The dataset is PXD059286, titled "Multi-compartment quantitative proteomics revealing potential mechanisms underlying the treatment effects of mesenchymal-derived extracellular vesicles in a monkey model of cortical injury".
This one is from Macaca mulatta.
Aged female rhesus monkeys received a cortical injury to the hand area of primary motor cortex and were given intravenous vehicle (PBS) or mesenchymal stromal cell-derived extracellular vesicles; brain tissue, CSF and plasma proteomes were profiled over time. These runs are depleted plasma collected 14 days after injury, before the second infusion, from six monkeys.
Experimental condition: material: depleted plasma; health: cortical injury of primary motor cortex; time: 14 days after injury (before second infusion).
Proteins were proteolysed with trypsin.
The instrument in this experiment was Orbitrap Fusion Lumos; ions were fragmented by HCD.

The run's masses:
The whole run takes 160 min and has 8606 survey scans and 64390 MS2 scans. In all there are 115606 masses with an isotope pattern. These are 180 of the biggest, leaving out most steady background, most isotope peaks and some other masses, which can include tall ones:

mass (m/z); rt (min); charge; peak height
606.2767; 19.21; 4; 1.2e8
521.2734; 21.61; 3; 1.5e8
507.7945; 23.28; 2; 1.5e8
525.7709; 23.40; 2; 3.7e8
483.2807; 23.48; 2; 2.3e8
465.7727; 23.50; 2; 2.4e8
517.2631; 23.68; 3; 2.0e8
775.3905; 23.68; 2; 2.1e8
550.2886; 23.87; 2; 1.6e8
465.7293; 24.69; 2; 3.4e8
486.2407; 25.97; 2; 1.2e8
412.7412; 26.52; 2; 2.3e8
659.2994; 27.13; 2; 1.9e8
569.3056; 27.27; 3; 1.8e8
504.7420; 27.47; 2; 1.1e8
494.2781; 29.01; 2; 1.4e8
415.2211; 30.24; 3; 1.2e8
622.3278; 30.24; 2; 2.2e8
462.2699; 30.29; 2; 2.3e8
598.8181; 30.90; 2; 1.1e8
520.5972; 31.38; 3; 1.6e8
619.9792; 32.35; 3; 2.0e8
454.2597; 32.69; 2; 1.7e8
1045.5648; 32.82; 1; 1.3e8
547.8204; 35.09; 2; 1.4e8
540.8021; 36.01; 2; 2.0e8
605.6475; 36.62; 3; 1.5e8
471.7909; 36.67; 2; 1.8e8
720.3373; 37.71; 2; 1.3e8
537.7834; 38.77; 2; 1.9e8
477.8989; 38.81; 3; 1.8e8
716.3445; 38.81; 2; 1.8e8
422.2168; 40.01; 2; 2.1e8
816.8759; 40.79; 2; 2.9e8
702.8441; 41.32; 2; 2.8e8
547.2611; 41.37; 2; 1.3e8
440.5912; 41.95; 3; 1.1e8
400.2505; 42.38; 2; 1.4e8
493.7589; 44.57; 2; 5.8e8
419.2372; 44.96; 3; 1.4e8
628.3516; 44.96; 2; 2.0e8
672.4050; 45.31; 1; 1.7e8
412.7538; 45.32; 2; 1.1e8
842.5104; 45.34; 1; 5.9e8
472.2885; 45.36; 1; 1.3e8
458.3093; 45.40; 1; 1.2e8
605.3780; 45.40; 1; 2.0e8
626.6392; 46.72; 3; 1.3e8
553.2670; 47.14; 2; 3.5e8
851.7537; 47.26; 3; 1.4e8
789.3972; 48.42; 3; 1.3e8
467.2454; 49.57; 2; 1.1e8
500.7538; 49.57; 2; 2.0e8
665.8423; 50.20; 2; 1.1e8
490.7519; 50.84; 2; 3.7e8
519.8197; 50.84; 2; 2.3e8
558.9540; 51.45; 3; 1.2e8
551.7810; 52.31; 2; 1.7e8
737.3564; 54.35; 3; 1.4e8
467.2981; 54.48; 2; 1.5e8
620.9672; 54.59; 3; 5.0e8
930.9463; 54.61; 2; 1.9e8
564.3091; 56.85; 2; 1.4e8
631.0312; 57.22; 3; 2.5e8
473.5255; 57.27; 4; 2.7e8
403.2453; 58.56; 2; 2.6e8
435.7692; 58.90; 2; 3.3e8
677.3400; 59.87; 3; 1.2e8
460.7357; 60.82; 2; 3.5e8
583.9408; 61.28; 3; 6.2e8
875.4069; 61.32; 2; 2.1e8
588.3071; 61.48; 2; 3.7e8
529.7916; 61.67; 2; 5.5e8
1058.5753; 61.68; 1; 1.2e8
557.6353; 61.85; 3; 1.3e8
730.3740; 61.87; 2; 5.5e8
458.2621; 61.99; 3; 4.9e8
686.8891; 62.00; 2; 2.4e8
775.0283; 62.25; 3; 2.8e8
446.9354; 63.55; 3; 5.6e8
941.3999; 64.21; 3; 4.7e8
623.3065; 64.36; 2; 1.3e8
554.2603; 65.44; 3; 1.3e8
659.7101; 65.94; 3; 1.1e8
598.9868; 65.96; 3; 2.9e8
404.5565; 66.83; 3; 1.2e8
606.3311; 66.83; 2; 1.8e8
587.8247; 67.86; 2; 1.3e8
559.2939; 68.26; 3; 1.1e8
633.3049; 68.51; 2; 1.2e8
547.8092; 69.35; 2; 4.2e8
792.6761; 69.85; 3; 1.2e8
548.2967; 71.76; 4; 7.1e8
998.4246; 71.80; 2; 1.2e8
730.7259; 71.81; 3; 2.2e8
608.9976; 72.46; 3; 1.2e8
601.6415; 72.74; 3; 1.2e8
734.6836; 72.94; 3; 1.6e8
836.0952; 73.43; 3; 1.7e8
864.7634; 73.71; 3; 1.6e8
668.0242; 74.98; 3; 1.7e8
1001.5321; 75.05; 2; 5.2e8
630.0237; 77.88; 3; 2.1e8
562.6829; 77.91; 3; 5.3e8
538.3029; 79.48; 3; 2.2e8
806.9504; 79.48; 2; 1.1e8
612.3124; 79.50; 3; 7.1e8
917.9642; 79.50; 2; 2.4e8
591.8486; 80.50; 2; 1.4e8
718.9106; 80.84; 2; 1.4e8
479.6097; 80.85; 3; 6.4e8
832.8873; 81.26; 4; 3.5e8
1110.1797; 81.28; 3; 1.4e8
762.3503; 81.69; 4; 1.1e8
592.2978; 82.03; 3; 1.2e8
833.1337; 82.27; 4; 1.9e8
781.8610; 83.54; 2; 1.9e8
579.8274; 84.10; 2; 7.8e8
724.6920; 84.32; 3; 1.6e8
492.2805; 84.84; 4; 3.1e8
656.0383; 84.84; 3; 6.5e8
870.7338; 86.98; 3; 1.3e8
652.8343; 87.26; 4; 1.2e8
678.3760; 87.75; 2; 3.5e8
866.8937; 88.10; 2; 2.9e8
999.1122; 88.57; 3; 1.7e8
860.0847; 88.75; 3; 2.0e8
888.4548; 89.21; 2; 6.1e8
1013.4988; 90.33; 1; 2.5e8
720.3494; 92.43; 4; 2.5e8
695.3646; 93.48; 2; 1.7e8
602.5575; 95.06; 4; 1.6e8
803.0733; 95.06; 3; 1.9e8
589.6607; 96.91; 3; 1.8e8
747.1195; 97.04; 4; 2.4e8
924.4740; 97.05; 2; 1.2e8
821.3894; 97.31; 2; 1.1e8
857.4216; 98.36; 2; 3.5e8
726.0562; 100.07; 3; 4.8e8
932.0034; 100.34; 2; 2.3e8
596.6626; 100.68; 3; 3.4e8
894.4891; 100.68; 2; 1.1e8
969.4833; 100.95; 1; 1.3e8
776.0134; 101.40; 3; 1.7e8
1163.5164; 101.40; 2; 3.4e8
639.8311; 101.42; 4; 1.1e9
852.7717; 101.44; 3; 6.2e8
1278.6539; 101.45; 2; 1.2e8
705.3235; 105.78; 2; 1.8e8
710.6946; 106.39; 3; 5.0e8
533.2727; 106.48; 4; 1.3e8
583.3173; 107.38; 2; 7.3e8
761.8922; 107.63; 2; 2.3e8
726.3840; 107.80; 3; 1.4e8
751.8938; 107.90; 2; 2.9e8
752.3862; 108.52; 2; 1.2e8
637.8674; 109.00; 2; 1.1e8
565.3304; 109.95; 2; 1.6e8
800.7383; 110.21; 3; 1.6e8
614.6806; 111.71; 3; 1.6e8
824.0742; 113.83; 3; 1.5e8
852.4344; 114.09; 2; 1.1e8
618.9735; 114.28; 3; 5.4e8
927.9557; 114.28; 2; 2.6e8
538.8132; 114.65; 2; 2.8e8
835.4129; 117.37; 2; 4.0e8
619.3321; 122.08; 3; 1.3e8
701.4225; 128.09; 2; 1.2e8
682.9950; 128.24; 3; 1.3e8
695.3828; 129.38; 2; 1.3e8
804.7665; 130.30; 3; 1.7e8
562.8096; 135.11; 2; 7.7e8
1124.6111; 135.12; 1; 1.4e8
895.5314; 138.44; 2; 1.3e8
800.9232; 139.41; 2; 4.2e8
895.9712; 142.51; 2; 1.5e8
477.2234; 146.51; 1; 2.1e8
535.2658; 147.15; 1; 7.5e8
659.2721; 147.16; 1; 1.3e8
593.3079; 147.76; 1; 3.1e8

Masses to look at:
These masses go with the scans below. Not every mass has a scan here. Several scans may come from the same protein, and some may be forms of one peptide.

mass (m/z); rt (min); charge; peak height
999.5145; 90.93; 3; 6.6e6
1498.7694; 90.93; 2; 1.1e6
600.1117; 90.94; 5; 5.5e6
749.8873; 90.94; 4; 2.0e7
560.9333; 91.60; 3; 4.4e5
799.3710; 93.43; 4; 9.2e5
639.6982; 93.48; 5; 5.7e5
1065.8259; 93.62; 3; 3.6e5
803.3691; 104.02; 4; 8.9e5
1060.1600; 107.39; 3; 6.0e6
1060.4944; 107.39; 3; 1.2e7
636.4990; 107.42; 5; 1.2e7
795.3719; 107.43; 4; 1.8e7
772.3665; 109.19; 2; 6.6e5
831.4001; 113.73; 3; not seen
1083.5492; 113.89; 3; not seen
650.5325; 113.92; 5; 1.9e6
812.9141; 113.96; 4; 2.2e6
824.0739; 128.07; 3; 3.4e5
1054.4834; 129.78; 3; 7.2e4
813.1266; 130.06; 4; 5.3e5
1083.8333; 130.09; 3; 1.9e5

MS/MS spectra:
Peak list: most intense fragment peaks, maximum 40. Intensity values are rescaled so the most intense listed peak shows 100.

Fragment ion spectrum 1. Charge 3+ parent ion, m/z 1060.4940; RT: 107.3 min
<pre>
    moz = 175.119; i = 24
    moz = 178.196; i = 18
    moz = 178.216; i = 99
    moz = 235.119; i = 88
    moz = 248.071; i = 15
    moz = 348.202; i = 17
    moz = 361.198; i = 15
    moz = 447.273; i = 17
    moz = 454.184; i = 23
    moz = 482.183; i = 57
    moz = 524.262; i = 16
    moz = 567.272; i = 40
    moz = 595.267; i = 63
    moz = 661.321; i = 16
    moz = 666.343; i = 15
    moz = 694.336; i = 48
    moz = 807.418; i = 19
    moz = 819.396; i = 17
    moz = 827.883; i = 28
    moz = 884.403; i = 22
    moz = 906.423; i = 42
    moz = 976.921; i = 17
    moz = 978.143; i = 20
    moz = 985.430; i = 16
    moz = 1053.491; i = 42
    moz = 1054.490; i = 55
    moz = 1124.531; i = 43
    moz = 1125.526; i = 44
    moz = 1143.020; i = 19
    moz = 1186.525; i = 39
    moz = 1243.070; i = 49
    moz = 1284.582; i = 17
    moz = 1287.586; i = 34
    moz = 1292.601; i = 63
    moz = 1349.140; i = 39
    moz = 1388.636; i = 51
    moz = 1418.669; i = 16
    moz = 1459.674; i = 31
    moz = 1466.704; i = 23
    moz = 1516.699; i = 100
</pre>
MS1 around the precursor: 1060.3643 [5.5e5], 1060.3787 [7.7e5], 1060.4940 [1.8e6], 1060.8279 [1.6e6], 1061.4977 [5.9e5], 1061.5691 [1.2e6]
Rank 1: C[Carbamidomethyl]SPHLVLSALMSDNHGATYAFSGTHYWR isolated at M+1
P(correct): 99%
Protein: Hemopexin (EGK_06541, G7NE15)
Fragment assignments:
| m/z | ion |
|---|---|
| 1516.699 | y13 |
| 235.119 | PH internal |
| 1292.601 | y23²⁺ |
| 595.267 | b5 |
| 482.183 | b4 |
| 1054.490 | prec-NH3³⁺ |
| 1388.636 | y11 |
| 1243.070 | y22²⁺ |
| 694.336 | b6 |
| 1125.526 | y9 iso1 |
| 1124.531 | y9 |
| 906.423 | y7 |
| 1053.491 | y8 |
| 567.272 | a5 |
| 1186.525 | y21²⁺ |
| 1349.140 | y24²⁺ |
| 1287.586 | y10 |
| 1459.674 | y12 |
| 175.119 | y1 |
| 454.184 | a4 |
| 884.403 | y15²⁺ |
| 1143.020 | y20²⁺ |
| 807.418 | b7 |
| 976.921 | y17-NH3²⁺ |
| 348.202 | PHL internal |
| 819.396 | y6 |
| 447.273 | PHLV internal |
| 661.321 | y4 |
| 524.262 | y3 |
| 985.430 | y17²⁺ |
| 361.198 | y2 |
| 248.071 | b2 |
| 666.343 | a6 |

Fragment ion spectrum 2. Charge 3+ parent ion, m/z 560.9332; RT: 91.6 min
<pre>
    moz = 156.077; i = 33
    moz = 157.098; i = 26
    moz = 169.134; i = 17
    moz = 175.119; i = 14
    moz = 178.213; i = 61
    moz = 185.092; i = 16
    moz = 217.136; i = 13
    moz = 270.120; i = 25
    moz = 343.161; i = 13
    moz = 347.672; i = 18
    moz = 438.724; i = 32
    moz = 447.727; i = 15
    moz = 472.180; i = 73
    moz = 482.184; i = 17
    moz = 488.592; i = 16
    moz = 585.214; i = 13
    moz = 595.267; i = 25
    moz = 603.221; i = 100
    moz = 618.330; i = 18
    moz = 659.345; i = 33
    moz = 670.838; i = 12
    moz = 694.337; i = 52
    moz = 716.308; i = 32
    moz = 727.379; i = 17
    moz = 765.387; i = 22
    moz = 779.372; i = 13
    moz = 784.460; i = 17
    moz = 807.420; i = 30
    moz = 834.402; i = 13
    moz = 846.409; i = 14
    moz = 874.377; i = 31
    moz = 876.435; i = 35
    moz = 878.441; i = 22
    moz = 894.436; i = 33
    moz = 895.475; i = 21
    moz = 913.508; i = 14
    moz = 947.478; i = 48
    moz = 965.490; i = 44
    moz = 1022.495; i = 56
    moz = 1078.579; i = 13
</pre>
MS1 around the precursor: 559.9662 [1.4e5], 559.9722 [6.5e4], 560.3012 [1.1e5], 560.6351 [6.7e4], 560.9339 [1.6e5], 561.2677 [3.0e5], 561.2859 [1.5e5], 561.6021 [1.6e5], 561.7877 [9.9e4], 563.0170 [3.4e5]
Rank 1: C[Carbamidomethyl]SPHLVLSALMSDNH
P(correct): 99%
Protein: Hemopexin (EGK_06541, G7NE15)
Fragment assignments:
| m/z | ion |
|---|---|
| 603.221 | y5 |
| 472.180 | y4 |
| 694.337 | b6 |
| 947.478 | b9-H2O |
| 965.490 | b9 |
| 876.435 | b8-H2O |
| 156.077 | y1 |
| 438.724 | b8-H2O²⁺ |
| 716.308 | y6 |
| 874.377 | y8 |
| 807.420 | b7 |
| 157.098 | SP-CO internal |
| 270.120 | y2 |
| 595.267 | b5 |
| 347.672 | b6²⁺ |
| 482.184 | b4 |
| 185.092 | SP internal |
| 447.727 | b8²⁺ |
| 585.214 | y5-H2O |
| 1078.579 | b10 |

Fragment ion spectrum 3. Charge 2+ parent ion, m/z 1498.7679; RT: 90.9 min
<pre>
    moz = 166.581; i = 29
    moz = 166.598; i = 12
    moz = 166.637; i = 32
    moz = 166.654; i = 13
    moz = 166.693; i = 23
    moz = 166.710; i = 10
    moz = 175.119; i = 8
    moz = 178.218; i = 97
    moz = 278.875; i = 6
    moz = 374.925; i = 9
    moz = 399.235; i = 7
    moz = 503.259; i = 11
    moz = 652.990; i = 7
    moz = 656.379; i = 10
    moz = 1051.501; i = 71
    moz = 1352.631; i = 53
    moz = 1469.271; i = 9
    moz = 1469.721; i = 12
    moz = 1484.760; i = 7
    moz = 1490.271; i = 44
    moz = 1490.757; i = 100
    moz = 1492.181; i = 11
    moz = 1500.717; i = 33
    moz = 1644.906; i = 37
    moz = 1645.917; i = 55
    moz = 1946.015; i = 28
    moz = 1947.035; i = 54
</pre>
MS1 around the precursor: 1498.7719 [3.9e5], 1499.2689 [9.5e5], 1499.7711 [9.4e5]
Rank 1: RLEKEVGSPHGIILDSVDAAFVC[Carbamidomethyl]PGSSR
P(correct): 60%
Protein: Hemopexin (EGK_06541, G7NE15), if the peptide is right
Fragment assignments:
| m/z | ion |
|---|---|
| 1051.501 | y10 |
| 1645.917 | b15 iso1 |
| 1352.631 | y13 |
| 1490.271 | prec-NH3²⁺ |
| 1644.906 | b15 |
| 1946.015 | b18 |
| 503.259 | y5 |
| 656.379 | b5 |
| 175.119 | y1 |
| 399.235 | b3 |

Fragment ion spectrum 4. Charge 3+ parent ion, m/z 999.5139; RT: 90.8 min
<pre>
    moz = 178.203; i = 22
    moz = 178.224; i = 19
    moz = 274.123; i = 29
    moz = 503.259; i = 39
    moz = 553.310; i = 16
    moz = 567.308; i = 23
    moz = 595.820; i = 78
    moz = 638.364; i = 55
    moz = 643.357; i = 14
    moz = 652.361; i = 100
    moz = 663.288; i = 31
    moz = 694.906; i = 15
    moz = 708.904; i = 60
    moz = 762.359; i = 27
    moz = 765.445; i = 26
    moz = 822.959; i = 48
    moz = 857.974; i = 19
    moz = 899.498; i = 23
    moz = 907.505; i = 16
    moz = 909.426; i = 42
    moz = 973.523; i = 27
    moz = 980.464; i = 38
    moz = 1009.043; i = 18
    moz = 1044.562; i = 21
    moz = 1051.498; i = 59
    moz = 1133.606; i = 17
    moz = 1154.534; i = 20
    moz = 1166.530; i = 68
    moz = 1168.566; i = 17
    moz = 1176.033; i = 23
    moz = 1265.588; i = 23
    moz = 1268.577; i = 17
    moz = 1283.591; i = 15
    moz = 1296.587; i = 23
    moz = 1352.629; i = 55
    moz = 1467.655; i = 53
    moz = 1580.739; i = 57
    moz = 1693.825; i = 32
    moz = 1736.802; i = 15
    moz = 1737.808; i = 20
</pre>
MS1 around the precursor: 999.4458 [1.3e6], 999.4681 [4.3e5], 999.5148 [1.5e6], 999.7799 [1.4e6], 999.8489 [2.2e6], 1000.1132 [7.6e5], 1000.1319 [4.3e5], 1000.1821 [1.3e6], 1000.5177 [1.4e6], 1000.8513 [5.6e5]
Rank 1: RLEKEVGSPHGIILDSVDAAFVC[Carbamidomethyl]PGSSR
P(correct): 99%
Protein: Hemopexin (EGK_06541, G7NE15)
Fragment assignments:
| m/z | ion |
|---|---|
| 652.361 | b12²⁺ |
| 595.820 | b11²⁺ |
| 1166.530 | y11 |
| 708.904 | b13²⁺ |
| 1051.498 | y10 |
| 1580.739 | y15 |
| 1352.629 | y13 |
| 638.364 | b5-H2O |
| 1467.655 | y14 |
| 822.959 | b15²⁺ |
| 909.426 | y8 |
| 503.259 | y5 |
| 980.464 | y9 |
| 1693.825 | y16 |
| 663.288 | y6 |
| 762.359 | y7 |
| 973.523 | b18²⁺ |
| 765.445 | b14²⁺ |
| 899.498 | b8 |
| 1265.588 | y12 |
| 567.308 | b10²⁺ |
| 1044.562 | b20²⁺ |
| 1009.043 | b19²⁺ |
| 1133.606 | b10 |
| 643.357 | b12-H2O²⁺ |

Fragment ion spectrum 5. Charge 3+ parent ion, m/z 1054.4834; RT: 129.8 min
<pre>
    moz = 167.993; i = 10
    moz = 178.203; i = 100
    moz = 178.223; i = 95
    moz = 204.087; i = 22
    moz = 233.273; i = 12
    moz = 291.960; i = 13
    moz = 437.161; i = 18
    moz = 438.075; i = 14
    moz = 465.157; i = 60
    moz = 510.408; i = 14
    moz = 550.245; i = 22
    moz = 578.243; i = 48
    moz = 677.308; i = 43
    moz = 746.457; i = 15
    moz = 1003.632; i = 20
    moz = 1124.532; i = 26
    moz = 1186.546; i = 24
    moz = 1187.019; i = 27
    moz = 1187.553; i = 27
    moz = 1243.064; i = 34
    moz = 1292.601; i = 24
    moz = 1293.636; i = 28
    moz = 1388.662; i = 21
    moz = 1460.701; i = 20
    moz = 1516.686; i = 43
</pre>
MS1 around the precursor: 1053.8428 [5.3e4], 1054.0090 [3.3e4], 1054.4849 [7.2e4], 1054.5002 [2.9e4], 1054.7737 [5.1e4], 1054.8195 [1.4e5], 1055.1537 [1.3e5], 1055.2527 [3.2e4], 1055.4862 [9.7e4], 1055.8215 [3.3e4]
Rank 1: C[Pyro-carbamidomethyl]SPHLVLSALMSDNHGATYAFSGTHYWR
P(correct): 35%
Protein: Hemopexin (EGK_06541, G7NE15), if the peptide is right
Fragment assignments:
| m/z | ion |
|---|---|
| 465.157 | b4 |
| 578.243 | b5 |
| 677.308 | b6 |
| 1516.686 | y13 |
| 1243.064 | y22²⁺ |
| 1124.532 | y9 |
| 1292.601 | y23²⁺ |
| 1186.546 | y21²⁺ |
| 550.245 | a5 |
| 1388.662 | y11 |
| 437.161 | a4 |

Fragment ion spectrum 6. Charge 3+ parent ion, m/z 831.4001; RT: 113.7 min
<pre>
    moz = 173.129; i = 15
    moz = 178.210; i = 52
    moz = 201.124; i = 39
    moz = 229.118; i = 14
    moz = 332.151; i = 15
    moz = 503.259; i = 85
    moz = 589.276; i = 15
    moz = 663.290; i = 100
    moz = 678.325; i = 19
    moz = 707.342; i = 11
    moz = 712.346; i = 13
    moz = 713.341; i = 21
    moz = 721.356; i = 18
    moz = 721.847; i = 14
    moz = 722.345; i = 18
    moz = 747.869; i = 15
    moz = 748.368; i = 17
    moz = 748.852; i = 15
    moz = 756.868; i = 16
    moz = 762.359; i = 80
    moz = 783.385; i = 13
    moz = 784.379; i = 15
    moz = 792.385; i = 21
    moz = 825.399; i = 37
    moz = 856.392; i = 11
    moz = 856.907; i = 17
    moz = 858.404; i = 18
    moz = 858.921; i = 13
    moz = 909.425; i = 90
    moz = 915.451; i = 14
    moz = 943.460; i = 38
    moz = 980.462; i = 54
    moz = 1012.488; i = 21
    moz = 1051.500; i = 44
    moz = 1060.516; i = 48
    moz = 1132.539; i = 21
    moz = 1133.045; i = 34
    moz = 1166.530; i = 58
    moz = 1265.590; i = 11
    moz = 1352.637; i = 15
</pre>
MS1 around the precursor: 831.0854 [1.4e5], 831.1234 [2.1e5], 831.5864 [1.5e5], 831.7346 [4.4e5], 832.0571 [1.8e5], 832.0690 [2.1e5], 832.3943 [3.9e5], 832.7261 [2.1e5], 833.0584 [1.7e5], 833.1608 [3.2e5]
Compared with scan 4, this peptide measures about 504.34 Da lighter. Recurring here: scan 4's y6, y7, y8, y9, y10, y11, y12 and y13. Shifted by that mass, divided by the ion's charge: scan 4's b18²⁺ to 721.356 (b14²⁺ here), b19²⁺ to 756.868 (b15²⁺ here), b20²⁺ to 792.385 (b16²⁺ here).
Rank 1: EVGSPHGIILDSVDAAFVC[Carbamidomethyl]PGSSR with a sodium ion in place of a proton (+21.982 Da) (unlocalised)
P(correct): 90%
Protein: Hemopexin (EGK_06541, G7NE15)
Fragment assignments:
| m/z | ion |
|---|---|
| 663.290 | y6 |
| 909.425 | y8 |
| 503.259 | y5 |
| 762.359 | y7 |
| 1166.530 | y11 |
| 980.462 | y9 |
| 1060.516 | y20²⁺ |
| 1051.500 | y10 |
| 201.124 | a2 |
| 943.460 | y18²⁺ |
| 825.399 | prec-H2O³⁺ |
| 1133.045 | y22²⁺ iso1 |
| 1132.539 | y22²⁺ |
| 792.385 | b16²⁺ |
| 858.404 | y16²⁺ |
| 721.356 | b14²⁺ |
| 856.907 | b17-H2O²⁺ |
| 748.368 | b15-H2O²⁺ iso1 |
| 756.868 | b15²⁺ |
| 1352.637 | y13 |
| 332.151 | y6²⁺ |
| 589.276 | b6-H2O |
| 747.869 | b15-H2O²⁺ |
| 915.451 | b18²⁺ |
| 229.118 | b2 |
| 712.346 | b14-H2O²⁺ |
| 783.385 | b16-H2O²⁺ |
| 1265.590 | y12 |

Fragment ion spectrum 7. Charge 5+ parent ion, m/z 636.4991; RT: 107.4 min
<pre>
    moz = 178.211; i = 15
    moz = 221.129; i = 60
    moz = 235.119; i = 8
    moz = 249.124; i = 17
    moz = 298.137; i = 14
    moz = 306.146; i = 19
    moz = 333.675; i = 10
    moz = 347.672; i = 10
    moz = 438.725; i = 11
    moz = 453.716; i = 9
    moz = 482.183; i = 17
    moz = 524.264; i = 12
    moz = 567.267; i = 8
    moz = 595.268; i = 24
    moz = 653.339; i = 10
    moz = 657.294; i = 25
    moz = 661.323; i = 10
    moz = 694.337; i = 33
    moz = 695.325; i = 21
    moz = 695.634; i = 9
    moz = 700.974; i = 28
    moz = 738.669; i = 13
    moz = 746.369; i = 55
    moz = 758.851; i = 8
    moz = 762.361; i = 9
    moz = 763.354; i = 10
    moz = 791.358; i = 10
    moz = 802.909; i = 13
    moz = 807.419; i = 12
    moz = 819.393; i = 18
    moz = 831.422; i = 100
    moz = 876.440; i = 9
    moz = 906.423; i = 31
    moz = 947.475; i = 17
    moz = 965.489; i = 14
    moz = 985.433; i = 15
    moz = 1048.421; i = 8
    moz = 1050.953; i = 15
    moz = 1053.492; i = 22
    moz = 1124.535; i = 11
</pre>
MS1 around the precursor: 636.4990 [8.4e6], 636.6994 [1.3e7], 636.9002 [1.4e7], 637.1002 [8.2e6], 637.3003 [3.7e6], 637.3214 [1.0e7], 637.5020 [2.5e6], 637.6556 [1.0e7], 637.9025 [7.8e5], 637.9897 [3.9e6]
Relative to scan 2, the neutral mass is about 1497.68 Da heavier. Recurring here: scan 2's b4, b5, b6, b6²⁺, b7 and b9.
Rank 1: C[Carbamidomethyl]SPHLVLSALMSDNHGATYAFSGTHYWR
P(correct): 99%
Protein: Hemopexin (EGK_06541, G7NE15)
Fragment assignments:
| m/z | ion |
|---|---|
| 694.337 | b6 |
| 906.423 | y7 |
| 700.974 | y18³⁺ |
| 657.294 | y17³⁺ |
| 595.268 | b5 |
| 1053.492 | y8 |
| 306.146 | AFS internal |
| 819.393 | y6 |
| 947.475 | b9-H2O |
| 482.183 | b4 |
| 1050.953 | y18²⁺ |
| 985.433 | y17²⁺ |
| 965.489 | b9 |
| 298.137 | b5²⁺ |
| 738.669 | y19³⁺ |
| 524.264 | y3 |
| 807.419 | b7 |
| 1124.535 | y9 |
| 438.725 | b8-H2O²⁺ |
| 661.323 | y4 |
| 347.672 | b6²⁺ |
| 791.358 | y21³⁺ |
| 453.716 | y7²⁺ |
| 876.440 | b8-H2O |
| 235.119 | PH internal |
| 758.851 | y13²⁺ |

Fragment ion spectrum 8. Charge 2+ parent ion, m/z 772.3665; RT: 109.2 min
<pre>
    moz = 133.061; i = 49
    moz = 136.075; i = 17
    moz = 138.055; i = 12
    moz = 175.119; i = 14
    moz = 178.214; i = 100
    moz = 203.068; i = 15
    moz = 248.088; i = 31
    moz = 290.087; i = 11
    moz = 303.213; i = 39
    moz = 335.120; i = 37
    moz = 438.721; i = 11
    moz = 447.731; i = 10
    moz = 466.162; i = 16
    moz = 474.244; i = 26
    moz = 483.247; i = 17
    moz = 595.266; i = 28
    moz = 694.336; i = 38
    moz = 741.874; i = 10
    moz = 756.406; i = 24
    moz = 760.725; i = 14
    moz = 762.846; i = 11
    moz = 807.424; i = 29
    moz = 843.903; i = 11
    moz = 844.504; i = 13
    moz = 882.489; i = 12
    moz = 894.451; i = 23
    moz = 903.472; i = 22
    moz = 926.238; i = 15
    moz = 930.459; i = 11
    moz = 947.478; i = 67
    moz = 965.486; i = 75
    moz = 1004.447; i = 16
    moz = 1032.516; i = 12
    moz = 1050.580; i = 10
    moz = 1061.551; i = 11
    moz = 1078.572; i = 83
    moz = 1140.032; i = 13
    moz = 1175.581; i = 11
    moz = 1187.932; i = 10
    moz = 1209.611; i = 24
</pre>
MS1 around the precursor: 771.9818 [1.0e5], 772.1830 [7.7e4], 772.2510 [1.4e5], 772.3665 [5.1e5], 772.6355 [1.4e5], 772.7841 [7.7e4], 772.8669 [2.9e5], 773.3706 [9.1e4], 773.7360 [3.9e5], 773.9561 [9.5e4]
Compared with scan 2, this peptide measures about 137.06 Da lighter. The peaks in common include that scan's b5, b6, b7, b8²⁺, b9 and b10. Moved by the same mass: that scan's y2 to 133.061 (y1 here), y4 to 335.120 (y3 here), y5 to 466.162 (y4 here).
Rank 1: C[Carbamidomethyl]SPHLVLSALMSDN
P(correct): 99%
Protein: Hemopexin (EGK_06541, G7NE15)
Fragment assignments:
| m/z | ion |
|---|---|
| 1078.572 | b10 |
| 965.486 | b9 |
| 947.478 | b9-H2O |
| 133.061 | y1 |
| 694.336 | b6 |
| 335.120 | y3 |
| 248.088 | y2 |
| 807.424 | b7 |
| 595.266 | b5 |
| 474.244 | b9-H2O²⁺ |
| 1209.611 | b11 |
| 894.451 | b8 |
| 483.247 | b9²⁺ |
| 466.162 | y4 |
| 203.068 | SD internal |
| 438.721 | b8-H2O²⁺ |
| 447.731 | b8²⁺ |
| 1050.580 | a10 |

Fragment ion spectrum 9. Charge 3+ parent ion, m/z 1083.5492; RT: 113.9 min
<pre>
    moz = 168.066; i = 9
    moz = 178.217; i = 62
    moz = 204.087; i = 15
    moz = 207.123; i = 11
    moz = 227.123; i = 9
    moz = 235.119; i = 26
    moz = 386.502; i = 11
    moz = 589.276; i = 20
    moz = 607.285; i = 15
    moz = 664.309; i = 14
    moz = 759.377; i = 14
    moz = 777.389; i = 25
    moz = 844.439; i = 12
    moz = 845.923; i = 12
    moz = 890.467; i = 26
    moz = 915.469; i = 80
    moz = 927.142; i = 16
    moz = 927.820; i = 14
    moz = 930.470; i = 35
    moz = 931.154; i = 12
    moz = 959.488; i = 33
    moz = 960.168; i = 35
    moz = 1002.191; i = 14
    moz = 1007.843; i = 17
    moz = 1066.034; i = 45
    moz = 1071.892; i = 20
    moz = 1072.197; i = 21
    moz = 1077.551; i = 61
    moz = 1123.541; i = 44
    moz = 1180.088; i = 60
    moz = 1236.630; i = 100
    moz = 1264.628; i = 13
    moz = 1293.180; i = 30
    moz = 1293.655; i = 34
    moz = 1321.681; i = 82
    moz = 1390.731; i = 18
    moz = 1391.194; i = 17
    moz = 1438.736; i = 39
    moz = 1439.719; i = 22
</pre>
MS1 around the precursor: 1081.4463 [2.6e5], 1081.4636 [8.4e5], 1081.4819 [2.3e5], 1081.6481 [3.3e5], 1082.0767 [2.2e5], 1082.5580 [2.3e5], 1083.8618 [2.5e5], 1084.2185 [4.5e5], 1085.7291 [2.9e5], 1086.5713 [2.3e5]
Compared with scan 6, the neutral mass is about 756.45 Da heavier. Moved by the same mass, divided by the ion's charge: scan 6's y16²⁺ to 1236.630 (y23²⁺ here), y18²⁺ to 1321.681 (y25²⁺ here), y20²⁺ to 1438.736 (y27²⁺ here).
Rank 1: EVGSPHGIILDSVDAAFVC[Carbamidomethyl]PGSSRLHIMAGR
P(correct): 90%
Protein: Hemopexin (EGK_06541, G7NE15)
Fragment assignments:
| m/z | ion |
|---|---|
| 1236.630 | y23²⁺ |
| 1321.681 | y25²⁺ |
| 915.469 | y17²⁺ |
| 1077.551 | prec-H2O³⁺ |
| 1180.088 | y22²⁺ |
| 1066.034 | y20²⁺ |
| 1123.541 | y21²⁺ |
| 1438.736 | y27²⁺ |
| 1293.180 | y24²⁺ |
| 235.119 | PH internal |
| 890.467 | b9 |
| 777.389 | b8 |
| 589.276 | b6-H2O |
| 607.285 | b6 |
| 759.377 | b8-H2O |
| 664.309 | b7 |
| 844.439 | y15²⁺ |
| 845.923 | b17-H2O²⁺ |
| 207.123 | PH-CO internal |

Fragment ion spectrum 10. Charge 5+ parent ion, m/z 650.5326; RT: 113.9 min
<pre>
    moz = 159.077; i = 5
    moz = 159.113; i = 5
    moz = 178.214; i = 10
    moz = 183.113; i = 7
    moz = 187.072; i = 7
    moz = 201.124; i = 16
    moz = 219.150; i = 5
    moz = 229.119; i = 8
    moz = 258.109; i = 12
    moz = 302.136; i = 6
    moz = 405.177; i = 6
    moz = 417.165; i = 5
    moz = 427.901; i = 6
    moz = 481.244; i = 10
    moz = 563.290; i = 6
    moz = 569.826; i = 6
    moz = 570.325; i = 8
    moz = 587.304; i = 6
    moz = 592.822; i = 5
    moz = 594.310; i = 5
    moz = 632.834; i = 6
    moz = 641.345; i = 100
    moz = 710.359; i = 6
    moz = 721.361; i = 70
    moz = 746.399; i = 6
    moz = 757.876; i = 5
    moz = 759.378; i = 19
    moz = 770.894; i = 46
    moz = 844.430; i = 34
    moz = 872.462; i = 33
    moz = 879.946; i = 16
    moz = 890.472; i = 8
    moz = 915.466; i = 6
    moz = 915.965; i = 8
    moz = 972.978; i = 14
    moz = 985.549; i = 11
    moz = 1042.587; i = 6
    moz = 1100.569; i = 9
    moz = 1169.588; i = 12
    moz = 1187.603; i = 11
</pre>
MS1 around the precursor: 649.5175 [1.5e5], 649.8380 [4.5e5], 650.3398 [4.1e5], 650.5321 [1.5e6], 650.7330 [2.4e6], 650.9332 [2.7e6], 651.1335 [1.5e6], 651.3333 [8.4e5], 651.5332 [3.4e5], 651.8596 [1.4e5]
Same neutral mass as scan 9, at another charge and at about the same time. Shared peaks include scan 9's b9, y15²⁺ and y17²⁺.
Rank 1: EVGSPHGIILDSVDAAFVC[Carbamidomethyl]PGSSRLHIMAGR
P(correct): 90%
Protein: Hemopexin (EGK_06541, G7NE15)
Fragment assignments:
| m/z | ion |
|---|---|
| 641.345 | y12²⁺ |
| 721.361 | y13²⁺ |
| 770.894 | y14²⁺ |
| 844.430 | y15²⁺ |
| 872.462 | b9-H2O |
| 759.378 | b8-H2O |
| 879.946 | y16²⁺ |
| 201.124 | a2 |
| 972.978 | y18²⁺ |
| 258.109 | DAA internal |
| 1187.603 | b12-H2O |
| 985.549 | b10-H2O |
| 481.244 | y13³⁺ |
| 1100.569 | b11-H2O |
| 915.965 | y17²⁺ iso1 |
| 890.472 | b9 |
| 229.119 | b2 |
| 187.072 | DA internal |
| 302.136 | DSV internal |
| 427.901 | y12³⁺ |
| 563.290 | y15³⁺ |
| 405.177 | DAAF internal |
| 632.834 | y12-NH3²⁺ |
| 915.466 | y17²⁺ |
| 710.359 | b14²⁺ |
| 159.077 | DA-CO internal |
| 417.165 | DSVD internal |
| 594.310 | b12-H2O²⁺ |
| 592.822 | y11²⁺ |

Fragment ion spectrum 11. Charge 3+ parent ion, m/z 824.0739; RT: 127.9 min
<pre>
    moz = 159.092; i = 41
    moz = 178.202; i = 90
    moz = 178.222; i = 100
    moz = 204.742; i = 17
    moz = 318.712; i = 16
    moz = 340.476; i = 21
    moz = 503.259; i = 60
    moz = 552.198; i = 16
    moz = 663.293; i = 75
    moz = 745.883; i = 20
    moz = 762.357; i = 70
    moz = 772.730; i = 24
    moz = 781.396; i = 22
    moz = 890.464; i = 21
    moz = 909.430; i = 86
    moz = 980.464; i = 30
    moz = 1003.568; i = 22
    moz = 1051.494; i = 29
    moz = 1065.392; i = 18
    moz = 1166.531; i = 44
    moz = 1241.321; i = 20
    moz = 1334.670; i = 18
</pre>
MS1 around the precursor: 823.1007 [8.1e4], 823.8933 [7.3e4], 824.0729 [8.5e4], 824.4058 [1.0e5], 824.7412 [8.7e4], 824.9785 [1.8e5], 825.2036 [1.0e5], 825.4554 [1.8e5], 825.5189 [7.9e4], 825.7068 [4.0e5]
Relative to scan 6, the neutral mass is about 21.98 Da lighter. Recurring here: scan 6's y5, y6, y7, y8, y9, y10 and y11. Shifted by that mass, divided by the ion's charge: that scan's b15²⁺ to 745.883, b16²⁺ to 781.396.
Rank 1: EVGSPHGIILDSVDAAFVC[Carbamidomethyl]PGSSR
P(correct): 90%
Protein: Hemopexin (EGK_06541, G7NE15)
Fragment assignments:
| m/z | ion |
|---|---|
| 909.430 | y8 |
| 663.293 | y6 |
| 762.357 | y7 |
| 503.259 | y5 |
| 1166.531 | y11 |
| 980.464 | y9 |
| 1051.494 | y10 |
| 781.396 | b16²⁺ |
| 1003.568 | b10 |
| 890.464 | b9 |
| 745.883 | b15²⁺ |

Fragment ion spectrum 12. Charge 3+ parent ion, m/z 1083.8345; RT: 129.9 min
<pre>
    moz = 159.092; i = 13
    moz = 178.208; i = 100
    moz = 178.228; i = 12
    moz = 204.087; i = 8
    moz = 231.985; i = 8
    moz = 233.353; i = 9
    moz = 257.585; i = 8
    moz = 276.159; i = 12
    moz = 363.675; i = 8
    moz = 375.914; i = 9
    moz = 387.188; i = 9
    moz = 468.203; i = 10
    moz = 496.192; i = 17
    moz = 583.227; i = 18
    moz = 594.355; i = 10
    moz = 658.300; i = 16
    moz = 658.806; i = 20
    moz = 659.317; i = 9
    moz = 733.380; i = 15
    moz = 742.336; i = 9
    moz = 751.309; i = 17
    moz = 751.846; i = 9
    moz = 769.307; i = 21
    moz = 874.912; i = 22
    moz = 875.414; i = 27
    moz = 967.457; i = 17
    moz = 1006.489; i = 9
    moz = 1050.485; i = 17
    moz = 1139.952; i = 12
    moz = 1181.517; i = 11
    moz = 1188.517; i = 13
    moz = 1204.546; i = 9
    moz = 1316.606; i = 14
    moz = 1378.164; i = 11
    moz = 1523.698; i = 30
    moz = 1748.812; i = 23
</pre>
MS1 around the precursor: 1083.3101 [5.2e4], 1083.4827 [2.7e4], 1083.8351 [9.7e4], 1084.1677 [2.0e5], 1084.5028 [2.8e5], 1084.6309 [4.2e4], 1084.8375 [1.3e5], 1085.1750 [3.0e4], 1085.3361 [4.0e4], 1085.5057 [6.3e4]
Rank 1: DGWHSWPIAHQWPQGPSTVDAAFSWEEK
P(correct): 90%
Protein: Hemopexin (EGK_06541, G7NE15)
Fragment assignments:
| m/z | ion |
|---|---|
| 1523.698 | y14 |
| 875.414 | y16²⁺ iso1 |
| 1748.812 | y16 |
| 874.912 | y16²⁺ |
| 769.307 | b6 |
| 658.806 | b11²⁺ iso1 |
| 583.227 | b5 |
| 751.309 | b6-H2O |
| 967.457 | y8 |
| 1050.485 | b9 |
| 496.192 | b4 |
| 658.300 | b11²⁺ |
| 733.380 | PIAHQW internal |
| 159.092 | Imm-W |
| 276.159 | y2 |
| 468.203 | a4 |
| 1204.546 | b22-NH3²⁺ |
| 387.188 | y3-H2O |
| 742.336 | b12-H2O²⁺ |

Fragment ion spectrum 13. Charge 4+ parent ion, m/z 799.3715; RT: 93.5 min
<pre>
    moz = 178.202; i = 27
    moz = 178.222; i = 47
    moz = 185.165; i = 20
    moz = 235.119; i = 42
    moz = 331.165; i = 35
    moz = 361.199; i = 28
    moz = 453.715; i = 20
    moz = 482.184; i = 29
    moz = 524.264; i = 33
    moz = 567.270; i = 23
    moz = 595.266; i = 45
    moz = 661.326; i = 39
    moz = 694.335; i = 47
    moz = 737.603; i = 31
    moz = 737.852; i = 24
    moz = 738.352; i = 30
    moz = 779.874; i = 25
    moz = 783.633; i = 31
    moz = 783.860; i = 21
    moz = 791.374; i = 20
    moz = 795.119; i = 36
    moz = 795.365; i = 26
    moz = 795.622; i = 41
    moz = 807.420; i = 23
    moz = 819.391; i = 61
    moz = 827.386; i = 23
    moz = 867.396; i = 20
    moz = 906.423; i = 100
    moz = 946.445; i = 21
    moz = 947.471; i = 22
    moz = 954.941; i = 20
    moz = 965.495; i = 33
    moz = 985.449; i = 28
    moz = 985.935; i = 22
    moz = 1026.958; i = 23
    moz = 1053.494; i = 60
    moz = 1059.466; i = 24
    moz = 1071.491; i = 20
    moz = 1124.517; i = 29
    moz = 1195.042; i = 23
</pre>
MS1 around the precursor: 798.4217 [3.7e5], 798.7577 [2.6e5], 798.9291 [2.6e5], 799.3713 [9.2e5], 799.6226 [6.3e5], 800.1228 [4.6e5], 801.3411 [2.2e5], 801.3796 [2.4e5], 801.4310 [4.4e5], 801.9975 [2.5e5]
Compared with scan 7, this peptide measures about 16.00 Da heavier. Shared peaks include scan 7's b9, y3, y4, y6, y7, y7²⁺, y8 and y9.
Rank 1: C[Carbamidomethyl]SPHLVLSALM[Oxidation]SDNHGATYAFSGTHYWR
P(correct): 99%
Protein: Hemopexin (EGK_06541, G7NE15)
Fragment assignments:
| m/z | ion |
|---|---|
| 906.423 | y7 |
| 819.391 | y6 |
| 1053.494 | y8 |
| 694.335 | b6 |
| 595.266 | b5 |
| 235.119 | PH internal |
| 795.622 | prec-NH3⁴⁺ iso2 |
| 661.326 | y4 |
| 795.119 | prec-NH3⁴⁺ |
| 331.165 | y4²⁺ |
| 524.264 | y3 |
| 965.495 | b9 |
| 737.603 | y26⁴⁺ |
| 1124.517 | y9 |
| 482.184 | b4 |
| 361.199 | y2 |
| 795.365 | prec-NH3⁴⁺ iso1 |
| 737.852 | y26⁴⁺ iso1 |
| 1026.958 | b19-H2O²⁺ |
| 807.420 | b7 |
| 567.270 | a5 |
| 827.386 | y14²⁺ |
| 947.471 | b9-H2O |
| 867.396 | y23³⁺ |
| 453.715 | y7²⁺ |
| 1071.491 | b20²⁺ |

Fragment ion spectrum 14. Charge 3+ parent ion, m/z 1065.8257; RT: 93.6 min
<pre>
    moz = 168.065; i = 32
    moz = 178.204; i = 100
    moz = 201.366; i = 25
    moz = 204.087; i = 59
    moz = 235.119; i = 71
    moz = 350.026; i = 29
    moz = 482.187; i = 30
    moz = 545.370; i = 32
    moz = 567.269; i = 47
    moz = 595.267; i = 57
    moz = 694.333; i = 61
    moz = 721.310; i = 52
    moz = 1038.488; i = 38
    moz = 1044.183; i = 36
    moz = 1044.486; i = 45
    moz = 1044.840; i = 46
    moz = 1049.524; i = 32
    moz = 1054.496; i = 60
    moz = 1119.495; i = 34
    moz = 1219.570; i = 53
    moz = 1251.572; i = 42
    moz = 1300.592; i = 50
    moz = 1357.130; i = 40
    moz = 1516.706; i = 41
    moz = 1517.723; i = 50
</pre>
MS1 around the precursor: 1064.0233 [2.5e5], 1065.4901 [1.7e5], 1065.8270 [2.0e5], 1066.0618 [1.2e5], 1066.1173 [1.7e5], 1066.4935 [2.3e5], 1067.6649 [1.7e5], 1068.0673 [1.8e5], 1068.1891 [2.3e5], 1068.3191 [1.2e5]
Rank 1: C[Carbamidomethyl]SPHLVLSALM[Oxidation]SDNHGATYAFSGTHYWR isolated at M+1
P(correct): 55%
Protein: Hemopexin (EGK_06541, G7NE15), if the peptide is right
Fragment assignments:
| m/z | ion |
|---|---|
| 694.333 | b6 |
| 595.267 | b5 |
| 1300.592 | y23²⁺ |
| 1517.723 | y27²⁺ |
| 567.269 | a5 |
| 1516.706 | y13 |
| 1357.130 | y24²⁺ |
| 482.187 | b4 |

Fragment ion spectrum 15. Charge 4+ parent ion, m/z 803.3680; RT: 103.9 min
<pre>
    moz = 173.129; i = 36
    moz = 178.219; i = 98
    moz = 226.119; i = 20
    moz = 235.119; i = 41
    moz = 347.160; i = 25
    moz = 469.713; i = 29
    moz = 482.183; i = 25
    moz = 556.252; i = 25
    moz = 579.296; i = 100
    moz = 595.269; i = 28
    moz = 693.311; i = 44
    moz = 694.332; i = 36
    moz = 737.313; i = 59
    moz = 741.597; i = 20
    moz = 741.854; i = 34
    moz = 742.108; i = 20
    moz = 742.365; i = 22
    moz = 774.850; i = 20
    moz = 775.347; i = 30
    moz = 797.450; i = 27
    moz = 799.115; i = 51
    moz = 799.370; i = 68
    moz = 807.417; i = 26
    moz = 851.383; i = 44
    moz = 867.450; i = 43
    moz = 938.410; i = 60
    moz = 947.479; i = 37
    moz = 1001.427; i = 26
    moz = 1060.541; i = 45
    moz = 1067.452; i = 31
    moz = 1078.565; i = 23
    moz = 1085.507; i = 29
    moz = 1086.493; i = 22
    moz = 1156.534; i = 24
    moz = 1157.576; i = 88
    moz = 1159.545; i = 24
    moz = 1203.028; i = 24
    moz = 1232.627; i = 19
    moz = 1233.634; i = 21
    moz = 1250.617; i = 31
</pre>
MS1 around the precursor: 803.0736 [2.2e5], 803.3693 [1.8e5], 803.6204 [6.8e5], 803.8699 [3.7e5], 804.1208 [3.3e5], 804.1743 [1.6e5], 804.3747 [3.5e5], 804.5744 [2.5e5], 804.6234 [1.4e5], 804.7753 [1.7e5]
Rank 1: C[Carbamidomethyl]SPHLVLSALMSDNHGATYAFSGTHYW[Dioxidation]R
P(correct): 40%
Protein: Hemopexin (EGK_06541, G7NE15), if the peptide is right
Fragment assignments:
| m/z | ion |
|---|---|
| 799.370 | prec-NH3⁴⁺ iso1 |
| 938.410 | y7 |
| 799.115 | prec-NH3⁴⁺ |
| 693.311 | y4 |
| 851.383 | y6 |
| 235.119 | PH internal |
| 947.479 | b9-H2O |
| 694.332 | b6 |
| 775.347 | y13²⁺ iso1 |
| 469.713 | y7²⁺ |
| 595.269 | b5 |
| 1001.427 | y17²⁺ |
| 807.417 | b7 |
| 482.183 | b4 |
| 556.252 | y3 |
| 347.160 | y4²⁺ |
| 1156.534 | y9 |
| 1078.565 | b10 |
| 774.850 | y13²⁺ |

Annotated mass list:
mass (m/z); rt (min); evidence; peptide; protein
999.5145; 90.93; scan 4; RLEKEVGSPHGIILDSVDAAFVC[Carbamidomethyl]PGSSR; Hemopexin (G7NE15)
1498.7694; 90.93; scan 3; RLEKEVGSPHGIILDSVDAAFVC[Carbamidomethyl]PGSSR (uncertain); Hemopexin (G7NE15), if the peptide is right
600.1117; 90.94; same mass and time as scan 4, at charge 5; RLEKEVGSPHGIILDSVDAAFVC[Carbamidomethyl]PGSSR; Hemopexin (G7NE15)
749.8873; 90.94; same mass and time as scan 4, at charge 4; RLEKEVGSPHGIILDSVDAAFVC[Carbamidomethyl]PGSSR; Hemopexin (G7NE15)
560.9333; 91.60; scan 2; C[Carbamidomethyl]SPHLVLSALMSDNH; Hemopexin (G7NE15)
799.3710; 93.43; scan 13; C[Carbamidomethyl]SPHLVLSALM[Oxidation]SDNHGATYAFSGTHYWR; Hemopexin (G7NE15)
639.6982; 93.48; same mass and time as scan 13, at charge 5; C[Carbamidomethyl]SPHLVLSALM[Oxidation]SDNHGATYAFSGTHYWR; Hemopexin (G7NE15)
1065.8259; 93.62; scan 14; C[Carbamidomethyl]SPHLVLSALM[Oxidation]SDNHGATYAFSGTHYWR isolated at M+1 (uncertain); Hemopexin (G7NE15), if the peptide is right
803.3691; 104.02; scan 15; C[Carbamidomethyl]SPHLVLSALMSDNHGATYAFSGTHYW[Dioxidation]R (only a guess); Hemopexin (G7NE15), if the peptide is right
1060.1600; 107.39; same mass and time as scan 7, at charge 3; C[Carbamidomethyl]SPHLVLSALMSDNHGATYAFSGTHYWR; Hemopexin (G7NE15)
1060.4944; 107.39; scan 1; C[Carbamidomethyl]SPHLVLSALMSDNHGATYAFSGTHYWR isolated at M+1; Hemopexin (G7NE15)
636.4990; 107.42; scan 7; C[Carbamidomethyl]SPHLVLSALMSDNHGATYAFSGTHYWR; Hemopexin (G7NE15)
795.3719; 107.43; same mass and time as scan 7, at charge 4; C[Carbamidomethyl]SPHLVLSALMSDNHGATYAFSGTHYWR; Hemopexin (G7NE15)
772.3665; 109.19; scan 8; C[Carbamidomethyl]SPHLVLSALMSDN; Hemopexin (G7NE15)
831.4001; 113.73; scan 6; EVGSPHGIILDSVDAAFVC[Carbamidomethyl]PGSSR plus a sodium ion in place of a proton (+21.982 Da), site not determined; Hemopexin (G7NE15)
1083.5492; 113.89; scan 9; EVGSPHGIILDSVDAAFVC[Carbamidomethyl]PGSSRLHIMAGR; Hemopexin (G7NE15)
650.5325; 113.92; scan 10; EVGSPHGIILDSVDAAFVC[Carbamidomethyl]PGSSRLHIMAGR; Hemopexin (G7NE15)
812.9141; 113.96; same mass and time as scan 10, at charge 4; EVGSPHGIILDSVDAAFVC[Carbamidomethyl]PGSSRLHIMAGR; Hemopexin (G7NE15)
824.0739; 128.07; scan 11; EVGSPHGIILDSVDAAFVC[Carbamidomethyl]PGSSR; Hemopexin (G7NE15)
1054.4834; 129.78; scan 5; C[Pyro-carbamidomethyl]SPHLVLSALMSDNHGATYAFSGTHYWR (only a guess); Hemopexin (G7NE15), if the peptide is right
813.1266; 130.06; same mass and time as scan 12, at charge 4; DGWHSWPIAHQWPQGPSTVDAAFSWEEK; Hemopexin (G7NE15)
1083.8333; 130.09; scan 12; DGWHSWPIAHQWPQGPSTVDAAFSWEEK; Hemopexin (G7NE15)

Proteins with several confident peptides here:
- Scans 1, 2, 4, 6, 7, 8, 9, 10, 11, 12 and 13: 7 peptides of Hemopexin (EGK_06541, G7NE15). These scans cover residues 257-284, 290-317 and 344-378 of its 462 residues. Scans 3, 5, 14 and 15 may belong here too.